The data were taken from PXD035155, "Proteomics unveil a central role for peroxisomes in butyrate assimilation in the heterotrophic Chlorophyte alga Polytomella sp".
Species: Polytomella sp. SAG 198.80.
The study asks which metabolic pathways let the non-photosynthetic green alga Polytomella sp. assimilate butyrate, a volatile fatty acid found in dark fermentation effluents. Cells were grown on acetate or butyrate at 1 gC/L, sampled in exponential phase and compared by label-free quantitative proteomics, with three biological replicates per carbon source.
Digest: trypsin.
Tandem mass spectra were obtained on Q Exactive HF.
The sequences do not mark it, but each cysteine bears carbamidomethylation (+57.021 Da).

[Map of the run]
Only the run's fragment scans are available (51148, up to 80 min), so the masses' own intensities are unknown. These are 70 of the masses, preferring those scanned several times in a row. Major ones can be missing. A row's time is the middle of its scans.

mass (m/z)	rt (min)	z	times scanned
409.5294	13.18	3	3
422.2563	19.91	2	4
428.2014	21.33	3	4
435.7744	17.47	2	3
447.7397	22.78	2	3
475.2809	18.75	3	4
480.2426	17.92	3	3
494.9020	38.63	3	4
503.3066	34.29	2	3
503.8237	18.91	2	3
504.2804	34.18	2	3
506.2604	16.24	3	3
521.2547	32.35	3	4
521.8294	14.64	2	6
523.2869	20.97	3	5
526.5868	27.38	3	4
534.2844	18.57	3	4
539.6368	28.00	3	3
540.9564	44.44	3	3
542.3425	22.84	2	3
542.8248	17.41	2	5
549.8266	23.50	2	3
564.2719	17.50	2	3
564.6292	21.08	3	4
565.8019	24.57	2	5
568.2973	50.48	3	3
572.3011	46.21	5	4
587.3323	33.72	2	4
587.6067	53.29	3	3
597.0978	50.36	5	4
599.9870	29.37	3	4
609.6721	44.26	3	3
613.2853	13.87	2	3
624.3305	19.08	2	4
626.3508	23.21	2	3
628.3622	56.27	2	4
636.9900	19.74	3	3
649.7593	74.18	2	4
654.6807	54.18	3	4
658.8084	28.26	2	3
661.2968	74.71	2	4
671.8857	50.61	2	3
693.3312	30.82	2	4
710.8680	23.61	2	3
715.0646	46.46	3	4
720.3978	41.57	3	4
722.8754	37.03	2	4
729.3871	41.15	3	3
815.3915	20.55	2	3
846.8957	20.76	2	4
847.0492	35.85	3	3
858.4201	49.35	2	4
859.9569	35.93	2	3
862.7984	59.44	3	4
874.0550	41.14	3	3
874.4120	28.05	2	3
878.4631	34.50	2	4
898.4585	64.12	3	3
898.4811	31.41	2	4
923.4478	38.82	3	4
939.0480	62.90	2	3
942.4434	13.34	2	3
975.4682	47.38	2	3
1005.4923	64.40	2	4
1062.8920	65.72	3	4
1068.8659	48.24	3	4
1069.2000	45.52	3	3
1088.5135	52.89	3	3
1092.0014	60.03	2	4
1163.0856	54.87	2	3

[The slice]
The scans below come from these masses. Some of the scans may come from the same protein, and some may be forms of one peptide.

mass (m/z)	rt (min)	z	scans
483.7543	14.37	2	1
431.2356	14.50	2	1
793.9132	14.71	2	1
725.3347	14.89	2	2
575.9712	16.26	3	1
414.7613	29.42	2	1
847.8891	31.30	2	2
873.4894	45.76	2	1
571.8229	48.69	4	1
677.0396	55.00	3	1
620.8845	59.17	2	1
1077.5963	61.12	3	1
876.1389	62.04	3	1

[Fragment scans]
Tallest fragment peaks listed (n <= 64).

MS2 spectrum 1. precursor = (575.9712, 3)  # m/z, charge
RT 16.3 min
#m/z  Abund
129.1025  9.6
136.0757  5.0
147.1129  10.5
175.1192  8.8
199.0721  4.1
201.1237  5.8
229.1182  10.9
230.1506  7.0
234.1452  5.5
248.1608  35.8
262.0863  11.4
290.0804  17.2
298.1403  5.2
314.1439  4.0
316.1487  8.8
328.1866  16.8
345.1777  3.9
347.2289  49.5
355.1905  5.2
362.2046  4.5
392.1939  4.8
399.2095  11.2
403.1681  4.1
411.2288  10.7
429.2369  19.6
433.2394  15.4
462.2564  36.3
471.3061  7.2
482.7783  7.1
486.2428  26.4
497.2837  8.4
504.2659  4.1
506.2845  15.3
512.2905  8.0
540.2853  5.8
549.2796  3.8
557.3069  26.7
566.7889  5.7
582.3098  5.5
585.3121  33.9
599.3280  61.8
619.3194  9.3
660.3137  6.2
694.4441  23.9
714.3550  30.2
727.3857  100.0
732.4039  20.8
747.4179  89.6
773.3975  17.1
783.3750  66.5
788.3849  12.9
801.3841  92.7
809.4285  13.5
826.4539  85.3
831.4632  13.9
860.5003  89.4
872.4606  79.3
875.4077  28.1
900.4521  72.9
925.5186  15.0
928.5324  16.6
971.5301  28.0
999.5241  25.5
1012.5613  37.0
What each peak is: 175.12 y(1)+, 201.12 internal SL, 229.12 internal VE, 298.14 internal VES-H2O, 316.15 internal VES, 355.19 y(6)-H2O++, 392.19 b(7)-H2O++, 399.21 y(3)+, 486.24 b(4)+, 512.29 y(4)+, 585.31 b(5)+, 599.33 y(5)+, 714.36 b(6)+, 727.39 y(6)+, 783.38 b(7)-H2O+, 801.38 b(7)+, 809.43 y(7)-NH3+, 826.45 y(7)+, 872.46 a(8)+, 900.45 b(8)+, 925.52 y(8)+, 971.53 a(9)+, 999.52 b(9)+, 1012.56 y(9)+
Interpretation: RQSNVESVVQSLHSR (prob. 99%)

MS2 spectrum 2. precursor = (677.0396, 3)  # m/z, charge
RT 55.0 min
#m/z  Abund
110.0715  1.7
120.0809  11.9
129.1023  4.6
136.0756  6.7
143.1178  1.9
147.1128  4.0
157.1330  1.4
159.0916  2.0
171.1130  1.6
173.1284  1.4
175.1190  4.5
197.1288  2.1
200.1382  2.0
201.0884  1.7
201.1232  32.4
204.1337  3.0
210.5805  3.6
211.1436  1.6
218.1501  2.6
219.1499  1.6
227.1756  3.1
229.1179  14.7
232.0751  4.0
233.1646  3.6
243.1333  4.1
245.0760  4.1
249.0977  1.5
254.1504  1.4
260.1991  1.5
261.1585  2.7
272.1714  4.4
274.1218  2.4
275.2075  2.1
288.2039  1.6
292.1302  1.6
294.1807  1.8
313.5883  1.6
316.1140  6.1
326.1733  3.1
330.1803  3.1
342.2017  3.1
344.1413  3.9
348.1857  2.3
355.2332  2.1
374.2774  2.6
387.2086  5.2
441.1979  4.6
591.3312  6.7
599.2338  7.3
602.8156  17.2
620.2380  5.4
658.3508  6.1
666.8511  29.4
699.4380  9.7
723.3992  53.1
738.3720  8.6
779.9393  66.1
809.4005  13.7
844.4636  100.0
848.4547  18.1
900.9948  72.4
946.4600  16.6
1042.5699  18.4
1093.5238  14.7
What each peak is: 136.08 Imm-Y, 143.12 internal GL-CO, 171.11 internal GL, 175.12 y(1)+, 201.12 a(2)+, 227.18 internal LL, 229.12 b(2)+, 243.13 internal LE, 272.17 y(2)+, 342.20 b(3)+, 355.23 internal LIQ, 591.33 y(4)+, 602.82 y(10)++, 658.35 y(11)-NH3++, 666.85 y(11)++, 723.40 y(12)++, 779.94 y(13)++, 844.46 y(14)++, 900.99 y(15)++, 946.46 y(8)-NH3+
Interpretation: DLLELIQLQGLSDRYPR (prob. 99%)

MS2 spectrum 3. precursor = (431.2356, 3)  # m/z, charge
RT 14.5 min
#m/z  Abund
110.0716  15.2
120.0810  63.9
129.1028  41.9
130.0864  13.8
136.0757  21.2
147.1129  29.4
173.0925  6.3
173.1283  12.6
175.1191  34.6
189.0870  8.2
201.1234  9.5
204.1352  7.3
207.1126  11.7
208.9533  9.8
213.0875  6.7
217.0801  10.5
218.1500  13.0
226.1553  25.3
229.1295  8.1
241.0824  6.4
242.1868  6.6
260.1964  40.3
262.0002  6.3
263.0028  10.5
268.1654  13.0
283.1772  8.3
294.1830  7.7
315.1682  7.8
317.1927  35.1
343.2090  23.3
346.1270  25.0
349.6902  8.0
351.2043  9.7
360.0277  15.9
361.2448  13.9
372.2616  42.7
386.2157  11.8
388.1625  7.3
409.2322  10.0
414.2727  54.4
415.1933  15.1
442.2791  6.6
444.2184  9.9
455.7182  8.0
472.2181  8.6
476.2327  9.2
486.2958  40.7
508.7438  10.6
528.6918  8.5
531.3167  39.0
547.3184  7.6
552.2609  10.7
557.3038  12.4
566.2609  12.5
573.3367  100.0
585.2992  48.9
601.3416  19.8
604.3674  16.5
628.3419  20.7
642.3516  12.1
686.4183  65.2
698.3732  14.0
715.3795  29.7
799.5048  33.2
What each peak is: 120.08 Imm-F, 129.10 y(1)-H2O+, 130.09 y(1)-NH3+, 147.11 y(1)+, 207.11 a(2)+, 315.17 internal ISN, 346.13 internal SEE, 372.26 y(3)+, 573.34 y(5)+, 686.42 y(6)+, 799.50 y(7)+
Interpretation: FSEELISNPKK (prob. 99%)

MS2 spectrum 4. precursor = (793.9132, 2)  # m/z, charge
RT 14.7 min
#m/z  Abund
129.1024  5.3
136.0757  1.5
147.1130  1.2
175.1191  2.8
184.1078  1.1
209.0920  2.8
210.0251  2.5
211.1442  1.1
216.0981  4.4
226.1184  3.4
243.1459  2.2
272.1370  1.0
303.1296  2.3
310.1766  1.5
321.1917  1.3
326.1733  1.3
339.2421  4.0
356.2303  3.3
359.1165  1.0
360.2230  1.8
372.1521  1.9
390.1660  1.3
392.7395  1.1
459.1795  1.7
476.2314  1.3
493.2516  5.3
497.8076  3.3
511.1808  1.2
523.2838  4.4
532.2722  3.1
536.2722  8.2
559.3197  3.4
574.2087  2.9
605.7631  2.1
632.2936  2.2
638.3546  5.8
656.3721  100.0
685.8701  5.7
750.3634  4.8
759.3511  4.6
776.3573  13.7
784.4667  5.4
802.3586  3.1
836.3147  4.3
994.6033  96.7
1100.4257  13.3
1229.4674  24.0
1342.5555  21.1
What each peak is: 175.12 y(1)+, 211.14 internal PL, 216.10 b(2)+, 303.13 b(3)+, 326.17 internal DPL, 339.24 internal PLK, 372.15 b(4)-H2O+, 390.17 b(4)+, 392.74 y(7)++, 459.18 b(5)-H2O+, 497.81 y(9)++, 559.32 y(5)+, 574.21 b(6)-H2O+, 638.35 y(6)-H2O+, 656.37 y(6)+, 685.87 y(13)++, 784.47 y(7)+, 802.36 b(8)+, 994.60 y(9)+
Interpretation: SQSSSDPLKPPSSLR with an M+1 precursor (prob. 99%)

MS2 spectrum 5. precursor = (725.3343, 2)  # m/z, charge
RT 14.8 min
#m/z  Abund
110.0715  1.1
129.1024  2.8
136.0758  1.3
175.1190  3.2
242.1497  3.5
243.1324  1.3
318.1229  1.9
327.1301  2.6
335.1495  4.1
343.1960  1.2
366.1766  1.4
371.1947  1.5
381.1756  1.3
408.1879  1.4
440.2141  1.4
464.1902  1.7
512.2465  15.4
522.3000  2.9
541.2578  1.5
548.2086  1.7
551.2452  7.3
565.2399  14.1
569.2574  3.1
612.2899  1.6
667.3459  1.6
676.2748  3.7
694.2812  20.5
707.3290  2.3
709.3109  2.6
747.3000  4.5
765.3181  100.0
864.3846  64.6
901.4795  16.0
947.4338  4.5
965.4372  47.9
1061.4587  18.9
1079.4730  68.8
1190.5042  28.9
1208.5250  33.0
What each peak is: 175.12 y(1)+, 242.15 b(3)+, 243.13 internal LE, 318.12 y(2)-NH3+, 335.15 y(2)+, 343.20 a(4)+, 371.19 b(4)+, 464.19 y(3)+, 548.21 y(4)-NH3+, 565.24 y(4)+, 569.26 b(6)-NH3+, 667.35 b(7)-H2O+, 676.27 y(5)-H2O+, 694.28 y(5)+, 747.30 y(6)-H2O+, 765.32 y(6)+, 864.38 y(7)+, 947.43 y(8)-H2O+, 965.44 y(8)+, 1061.46 y(9)-H2O+, 1079.47 y(9)+, 1190.50 y(10)-H2O+, 1208.53 y(10)+
Interpretation: AGLENTVAETECR (prob. 99%)

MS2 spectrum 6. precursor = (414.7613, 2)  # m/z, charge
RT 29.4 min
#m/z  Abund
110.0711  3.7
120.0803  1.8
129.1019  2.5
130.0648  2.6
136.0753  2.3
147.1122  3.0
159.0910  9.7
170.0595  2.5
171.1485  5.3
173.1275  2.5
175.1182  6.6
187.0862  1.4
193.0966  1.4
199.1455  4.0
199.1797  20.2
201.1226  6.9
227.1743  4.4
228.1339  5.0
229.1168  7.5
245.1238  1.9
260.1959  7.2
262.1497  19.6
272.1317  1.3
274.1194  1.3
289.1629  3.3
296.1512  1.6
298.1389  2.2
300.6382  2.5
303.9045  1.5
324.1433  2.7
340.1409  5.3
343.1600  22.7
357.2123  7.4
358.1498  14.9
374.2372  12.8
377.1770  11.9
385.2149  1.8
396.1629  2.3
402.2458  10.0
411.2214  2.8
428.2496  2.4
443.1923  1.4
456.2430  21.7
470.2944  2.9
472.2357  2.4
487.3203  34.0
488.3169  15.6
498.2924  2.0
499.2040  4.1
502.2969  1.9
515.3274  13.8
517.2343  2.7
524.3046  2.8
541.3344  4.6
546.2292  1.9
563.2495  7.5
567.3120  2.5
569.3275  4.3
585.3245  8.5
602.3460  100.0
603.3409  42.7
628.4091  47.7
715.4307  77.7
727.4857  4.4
What each peak is: 129.10 y(1)-H2O+, 147.11 y(1)+, 199.18 a(2)+, 201.12 internal LD-CO, 227.17 b(2)+, 228.13 internal LN, 229.12 internal LD, 260.20 y(2)+, 343.16 internal DLN, 357.21 y(3)-NH3+, 374.24 y(3)+, 456.24 internal LDLN, 470.29 y(4)-NH3+, 487.32 y(4)+, 541.33 a(5)+, 569.33 b(5)+, 585.32 y(5)-NH3+, 602.35 y(5)+, 715.43 y(6)+
Interpretation: ILDLNLK (prob. 98%)
Probably co-isolated: VVLLLGGR, charge 2, m/z 413.78; its peaks: 175.12 y(1)+, 289.16 y(3)+, 402.25 y(4)+, 515.33 y(5)+, 628.41 y(6)+

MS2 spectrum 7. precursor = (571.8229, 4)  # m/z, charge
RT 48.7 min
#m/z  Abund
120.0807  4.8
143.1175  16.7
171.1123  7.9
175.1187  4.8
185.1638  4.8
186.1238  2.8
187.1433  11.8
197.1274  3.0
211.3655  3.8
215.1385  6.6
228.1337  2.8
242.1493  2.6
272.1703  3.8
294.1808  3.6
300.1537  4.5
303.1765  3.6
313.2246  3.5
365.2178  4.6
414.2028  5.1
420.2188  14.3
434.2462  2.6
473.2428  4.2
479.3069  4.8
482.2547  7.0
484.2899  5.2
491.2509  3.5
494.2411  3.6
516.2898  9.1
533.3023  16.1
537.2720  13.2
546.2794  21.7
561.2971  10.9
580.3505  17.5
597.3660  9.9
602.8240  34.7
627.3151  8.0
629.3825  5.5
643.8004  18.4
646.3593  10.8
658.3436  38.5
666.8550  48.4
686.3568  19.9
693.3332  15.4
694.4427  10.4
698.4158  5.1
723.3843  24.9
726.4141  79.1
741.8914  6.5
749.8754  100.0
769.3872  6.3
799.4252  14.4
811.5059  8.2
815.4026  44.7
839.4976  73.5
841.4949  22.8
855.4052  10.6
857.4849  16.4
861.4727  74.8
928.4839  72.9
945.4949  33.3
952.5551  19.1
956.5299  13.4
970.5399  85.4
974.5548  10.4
Against scan 2, the neutral mass is about 255.17 Da heavier. The peaks in common include that scan's y(1)+, y(2)+, y(10)++, y(11)++ and y(12)++. Shifted by that mass: scan 2's b(2)+ to 484.29 (b(4)+ here), b(3)+ to 597.37 (b(5)+ here).
What each peak is: 120.08 b(2)-NH3++, 175.12 y(1)+, 272.17 y(2)+, 473.24 y(8)-H2O++, 482.25 y(8)++, 484.29 b(4)+, 537.27 y(9)-H2O++, 546.28 y(9)++, 580.35 b(5)-NH3+, 597.37 b(5)+, 602.82 y(10)++, 658.34 y(11)-NH3++, 666.86 y(11)++, 698.42 a(6)+, 723.38 y(12)++, 726.41 b(6)+, 811.51 a(7)+, 839.50 b(7)+, 945.49 y(8)-H2O+
Interpretation: VRDLLELIQLQGLSDRYPR (prob. 99%)

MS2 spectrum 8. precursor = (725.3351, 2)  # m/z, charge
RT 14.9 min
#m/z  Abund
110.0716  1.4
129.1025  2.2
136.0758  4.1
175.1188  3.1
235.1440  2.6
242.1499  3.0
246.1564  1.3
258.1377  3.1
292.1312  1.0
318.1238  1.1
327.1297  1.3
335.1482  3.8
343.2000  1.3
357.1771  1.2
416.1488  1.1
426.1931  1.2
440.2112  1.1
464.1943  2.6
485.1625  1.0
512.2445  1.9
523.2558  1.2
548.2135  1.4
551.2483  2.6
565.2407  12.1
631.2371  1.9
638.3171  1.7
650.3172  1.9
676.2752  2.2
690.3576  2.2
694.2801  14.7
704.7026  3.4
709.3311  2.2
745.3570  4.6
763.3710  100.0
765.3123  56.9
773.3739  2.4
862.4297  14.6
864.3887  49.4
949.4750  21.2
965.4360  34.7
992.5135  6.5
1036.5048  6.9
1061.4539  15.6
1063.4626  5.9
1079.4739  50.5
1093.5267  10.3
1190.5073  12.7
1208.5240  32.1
The same precursor as scan 5 and at about the same time. Shared peaks include that scan's y(3)+, y(4)+, y(5)+, y(6)+, y(7)+, y(8)+, y(9)+ and y(10)+.
What each peak is: 175.12 y(1)+, 242.15 b(3)+, 318.12 y(2)-NH3+, 335.15 y(2)+, 357.18 internal LEN, 464.19 y(3)+, 548.21 y(4)-NH3+, 565.24 y(4)+, 676.28 y(5)-H2O+, 694.28 y(5)+, 765.31 y(6)+, 864.39 y(7)+, 965.44 y(8)+, 1061.45 y(9)-H2O+, 1079.47 y(9)+, 1190.51 y(10)-H2O+, 1208.52 y(10)+
Interpretation: AGLENTVAETECR (prob. 99%)

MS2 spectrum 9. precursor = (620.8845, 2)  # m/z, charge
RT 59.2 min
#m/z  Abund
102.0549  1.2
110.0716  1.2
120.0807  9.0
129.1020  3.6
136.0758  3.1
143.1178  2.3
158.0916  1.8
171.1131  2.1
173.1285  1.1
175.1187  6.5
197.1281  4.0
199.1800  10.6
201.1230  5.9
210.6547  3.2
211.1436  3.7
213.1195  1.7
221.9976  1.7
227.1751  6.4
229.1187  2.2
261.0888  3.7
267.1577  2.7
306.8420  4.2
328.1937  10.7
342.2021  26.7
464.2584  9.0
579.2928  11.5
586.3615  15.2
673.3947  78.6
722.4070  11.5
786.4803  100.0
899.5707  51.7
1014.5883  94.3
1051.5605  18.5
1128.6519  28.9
Relative to scan 6, this peptide measures about 412.25 Da heavier. The peaks in common include that scan's b(2)+. Moved by the same mass: that scan's y(3)+ to 786.48 (y(7)+ here), y(4)+ to 899.57 (y(8)+ here), y(5)+ to 1014.59 (y(9)+ here).
What each peak is: 158.09 y(1)-NH3+, 175.12 y(1)+, 199.18 a(2)+, 201.12 internal LD-CO, 227.18 b(2)+, 229.12 internal LD, 342.20 b(3)+, 786.48 y(7)+, 899.57 y(8)+, 1014.59 y(9)+
Interpretation: ILDLN[+0.9840]LKAAIR (prob. 50%)

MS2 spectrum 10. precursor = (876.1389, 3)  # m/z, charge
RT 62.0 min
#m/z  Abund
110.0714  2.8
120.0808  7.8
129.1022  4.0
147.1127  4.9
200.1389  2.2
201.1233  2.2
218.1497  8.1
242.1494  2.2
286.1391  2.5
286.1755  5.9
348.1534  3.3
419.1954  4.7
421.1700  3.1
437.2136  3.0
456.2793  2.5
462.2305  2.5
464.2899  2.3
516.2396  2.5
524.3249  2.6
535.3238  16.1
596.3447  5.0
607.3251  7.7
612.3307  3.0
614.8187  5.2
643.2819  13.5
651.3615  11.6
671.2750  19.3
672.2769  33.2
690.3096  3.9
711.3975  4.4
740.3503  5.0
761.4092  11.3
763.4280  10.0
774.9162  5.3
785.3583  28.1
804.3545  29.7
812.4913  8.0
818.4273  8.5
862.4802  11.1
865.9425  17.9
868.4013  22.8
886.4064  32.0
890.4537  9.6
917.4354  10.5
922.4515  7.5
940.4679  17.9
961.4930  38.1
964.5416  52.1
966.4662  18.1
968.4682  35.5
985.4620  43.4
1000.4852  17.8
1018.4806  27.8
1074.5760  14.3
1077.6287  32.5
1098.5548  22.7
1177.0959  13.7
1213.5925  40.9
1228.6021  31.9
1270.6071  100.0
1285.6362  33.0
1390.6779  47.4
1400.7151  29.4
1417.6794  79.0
What each peak is: 129.10 y(1)-H2O+, 147.11 y(1)+, 286.18 b(3)+, 456.28 b(5)+, 462.23 y(4)+, 614.82 y(11)++, 690.31 y(6)+, 804.35 y(7)+, 812.49 b(9)+, 917.44 y(8)+, 1000.49 y(9)-H2O+, 1018.48 y(9)+, 1228.60 y(11)+, 1285.64 y(12)+
Interpretation: TALLGLTAALSSELGPLTINNNNNSK (prob. 90%)

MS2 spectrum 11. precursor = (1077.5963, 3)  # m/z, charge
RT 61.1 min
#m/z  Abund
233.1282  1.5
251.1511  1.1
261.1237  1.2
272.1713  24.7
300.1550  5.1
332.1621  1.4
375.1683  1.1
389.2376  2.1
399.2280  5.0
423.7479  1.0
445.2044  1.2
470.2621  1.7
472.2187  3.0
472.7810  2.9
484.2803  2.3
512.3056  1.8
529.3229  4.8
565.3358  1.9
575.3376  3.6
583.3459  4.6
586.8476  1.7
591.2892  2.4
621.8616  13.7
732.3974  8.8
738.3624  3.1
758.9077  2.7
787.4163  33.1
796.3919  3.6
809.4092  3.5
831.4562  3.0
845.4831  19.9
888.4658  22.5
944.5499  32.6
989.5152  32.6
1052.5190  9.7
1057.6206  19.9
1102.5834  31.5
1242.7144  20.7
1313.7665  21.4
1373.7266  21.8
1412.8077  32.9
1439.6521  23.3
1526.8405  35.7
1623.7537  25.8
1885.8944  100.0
What each peak is: 233.13 internal PY-CO, 251.15 b(2)+, 261.12 internal PY, 300.16 internal TTP, 389.24 y(3)+, 472.78 b(9)++, 529.32 b(10)++, 575.34 y(5)+, 621.86 b(12)++, 732.40 b(7)+, 787.42 y(7)+, 845.48 b(8)+, 888.47 y(8)+, 944.55 b(9)+, 989.52 y(9)+, 1057.62 b(10)+, 1102.58 y(10)+, 1242.71 b(12)+, 1313.77 b(13)+, 1373.73 y(13)+, 1412.81 b(14)+, 1526.84 b(15)+
Interpretation: IHGPIDVLVLNAAVNPYAGTLLTTPDSVIEK (prob. 99%)

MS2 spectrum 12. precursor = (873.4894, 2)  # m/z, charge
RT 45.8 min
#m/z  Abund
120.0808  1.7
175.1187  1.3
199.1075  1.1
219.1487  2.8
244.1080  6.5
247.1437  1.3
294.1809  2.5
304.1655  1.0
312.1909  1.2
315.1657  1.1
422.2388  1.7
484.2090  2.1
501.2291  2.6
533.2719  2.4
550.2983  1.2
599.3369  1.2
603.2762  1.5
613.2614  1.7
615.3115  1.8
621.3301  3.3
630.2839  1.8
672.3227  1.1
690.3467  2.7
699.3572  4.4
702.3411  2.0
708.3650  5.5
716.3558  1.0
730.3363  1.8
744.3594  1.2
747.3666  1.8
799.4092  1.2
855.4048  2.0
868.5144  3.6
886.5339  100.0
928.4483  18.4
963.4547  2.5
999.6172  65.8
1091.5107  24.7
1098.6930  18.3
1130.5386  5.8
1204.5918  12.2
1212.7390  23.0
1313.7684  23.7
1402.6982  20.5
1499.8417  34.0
What each peak is: 120.08 Imm-F, 175.12 y(1)+, 219.15 a(2)+, 247.14 b(2)+, 304.17 b(3)+, 315.17 internal TNV, 599.34 internal PSTSLL, 630.28 b(6)-H2O+, 730.34 b(7)-NH3+, 747.37 b(7)+, 886.53 y(8)+, 999.62 y(9)+, 1098.69 y(10)+, 1212.74 y(11)+, 1313.77 y(12)+, 1499.84 y(14)+
Interpretation: FVGETNVLPSTSLLIR (prob. 99%)
Probably co-isolated: GWVPTLYGYSAQGAFK, charge 2, m/z 872.93; its peaks: 244.11 b(2)+, 294.18 y(2)+, 422.24 y(4)+, 550.30 y(5)+, 621.33 y(6)+, 708.37 y(7)+, 928.45 y(9)+, 1091.51 y(10)+, 1204.59 y(11)+, 1402.70 y(13)+

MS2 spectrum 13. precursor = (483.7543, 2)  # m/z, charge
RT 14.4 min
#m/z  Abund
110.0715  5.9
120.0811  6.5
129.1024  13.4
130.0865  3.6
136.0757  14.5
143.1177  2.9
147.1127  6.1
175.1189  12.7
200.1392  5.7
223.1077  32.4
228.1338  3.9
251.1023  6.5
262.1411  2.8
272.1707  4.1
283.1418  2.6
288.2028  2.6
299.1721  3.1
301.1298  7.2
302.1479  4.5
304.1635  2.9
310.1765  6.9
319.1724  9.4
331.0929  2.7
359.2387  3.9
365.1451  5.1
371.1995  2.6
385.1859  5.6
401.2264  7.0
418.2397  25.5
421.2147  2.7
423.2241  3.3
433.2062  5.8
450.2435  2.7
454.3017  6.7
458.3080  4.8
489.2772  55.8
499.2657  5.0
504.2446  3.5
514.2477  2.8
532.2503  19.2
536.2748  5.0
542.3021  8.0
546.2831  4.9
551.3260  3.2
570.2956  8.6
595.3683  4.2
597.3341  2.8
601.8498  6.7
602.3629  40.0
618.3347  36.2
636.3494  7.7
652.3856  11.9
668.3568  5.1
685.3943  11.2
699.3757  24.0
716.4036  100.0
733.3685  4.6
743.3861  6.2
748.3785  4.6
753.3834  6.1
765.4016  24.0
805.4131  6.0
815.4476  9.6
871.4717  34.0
What each peak is: 136.08 Imm-Y, 175.12 y(1)+, 200.14 internal NL-CO, 223.11 a(2)+, 228.13 internal NL, 251.10 b(2)+, 299.17 internal NLA, 302.15 y(3)-NH3+, 319.17 y(3)+, 365.15 b(3)+, 418.24 y(4)+, 489.28 y(5)+, 602.36 y(6)+, 699.38 y(7)-NH3+, 716.40 y(7)+
Interpretation: SYNLAVGSR (prob. 99%)

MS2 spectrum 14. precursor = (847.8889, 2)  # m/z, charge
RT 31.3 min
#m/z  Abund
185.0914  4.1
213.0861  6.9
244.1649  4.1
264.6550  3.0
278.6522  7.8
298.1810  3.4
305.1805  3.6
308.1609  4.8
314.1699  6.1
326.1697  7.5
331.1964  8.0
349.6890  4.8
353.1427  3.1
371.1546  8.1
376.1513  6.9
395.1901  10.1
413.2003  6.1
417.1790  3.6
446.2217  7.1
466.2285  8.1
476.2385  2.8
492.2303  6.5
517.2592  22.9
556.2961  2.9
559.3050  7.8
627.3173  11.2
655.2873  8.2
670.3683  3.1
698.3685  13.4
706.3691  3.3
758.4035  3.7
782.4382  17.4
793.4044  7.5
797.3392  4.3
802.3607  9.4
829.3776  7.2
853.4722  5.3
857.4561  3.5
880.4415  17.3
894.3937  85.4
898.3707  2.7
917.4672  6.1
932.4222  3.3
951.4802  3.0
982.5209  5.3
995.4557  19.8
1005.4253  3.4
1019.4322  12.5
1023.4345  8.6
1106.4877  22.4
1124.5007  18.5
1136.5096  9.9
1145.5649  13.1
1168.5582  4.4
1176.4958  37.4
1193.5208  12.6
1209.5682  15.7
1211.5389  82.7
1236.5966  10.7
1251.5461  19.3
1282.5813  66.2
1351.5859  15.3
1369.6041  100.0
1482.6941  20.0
What each peak is: 185.09 a(2)+, 213.09 b(2)+, 244.16 y(2)+, 308.16 b(3)-H2O+, 314.17 y(3)-NH3+, 326.17 b(3)+, 331.20 y(3)+, 395.19 b(4)-H2O+, 413.20 b(4)+, 446.22 y(4)+, 466.23 b(5)-H2O+, 559.31 y(5)+, 706.37 y(6)+, 793.40 y(7)+, 880.44 y(8)+, 995.46 y(9)+, 1106.49 y(10)-H2O+, 1124.50 y(10)+, 1193.52 y(11)-H2O+, 1211.54 y(11)+, 1282.58 y(12)+, 1351.59 y(13)-H2O+, 1369.60 y(13)+, 1482.69 y(14)+
Interpretation: DPLSASEDSSFLDSPK (prob. 99%)

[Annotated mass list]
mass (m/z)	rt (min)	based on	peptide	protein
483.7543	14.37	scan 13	SYNLAVGSR	ABC transporter domain-containing protein (A0A7S0UQV4)
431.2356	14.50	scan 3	FSEELISNPKK	Uncharacterized protein (A0A7S0UTQ1)
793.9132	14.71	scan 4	SQSSSDPLKPPSSLR with an M+1 precursor	Uncharacterized protein (A0A7S0UTQ1)
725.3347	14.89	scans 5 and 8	AGLENTVAETECR	-
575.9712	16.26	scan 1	RQSNVESVVQSLHSR	Uncharacterized protein (A0A7S0UTQ1)
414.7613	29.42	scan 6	ILDLNLK	Uncharacterized protein (A0A7S0UTQ1)
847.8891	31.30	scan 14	DPLSASEDSSFLDSPK	Uncharacterized protein (A0A7S0UTQ1)
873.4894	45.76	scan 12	FVGETNVLPSTSLLIR	ABC transporter domain-containing protein (A0A7S0UQV4)
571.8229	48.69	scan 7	VRDLLELIQLQGLSDRYPR	ABC transporter domain-containing protein (A0A7S0UQV4)
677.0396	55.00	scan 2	DLLELIQLQGLSDRYPR	ABC transporter domain-containing protein (A0A7S0UQV4)
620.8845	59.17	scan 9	ILDLN[+0.9840]LKAAIR (uncertain)	Uncharacterized protein (A0A7S0UTQ1), if the peptide is right
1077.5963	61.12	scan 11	IHGPIDVLVLNAAVNPYAGTLLTTPDSVIEK	Uncharacterized protein (A0A7S0UTQ1)
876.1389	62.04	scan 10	TALLGLTAALSSELGPLTINNNNNSK	Uncharacterized protein (A0A7S0UTQ1)

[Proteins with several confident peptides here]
- Scans 1, 3, 4, 6, 10, 11 and 14: 7 peptides of Uncharacterized protein (PPAR00522_LOCUS4464, A0A7S0UTQ1, Polytomella parva). These scans cover residues 50-64, 91-128, 149-163, 175-190, 218-243 and 274-284 of its 333 residues. Scan 9 may belong here too.
- Scans 2, 7, 12 and 13: 4 peptides of ABC transporter domain-containing protein (PPAR00522_LOCUS5800, A0A7S0UQV4, Polytomella parva). These scans cover residues 207-225, 326-341 and 412-420 of its 506 residues.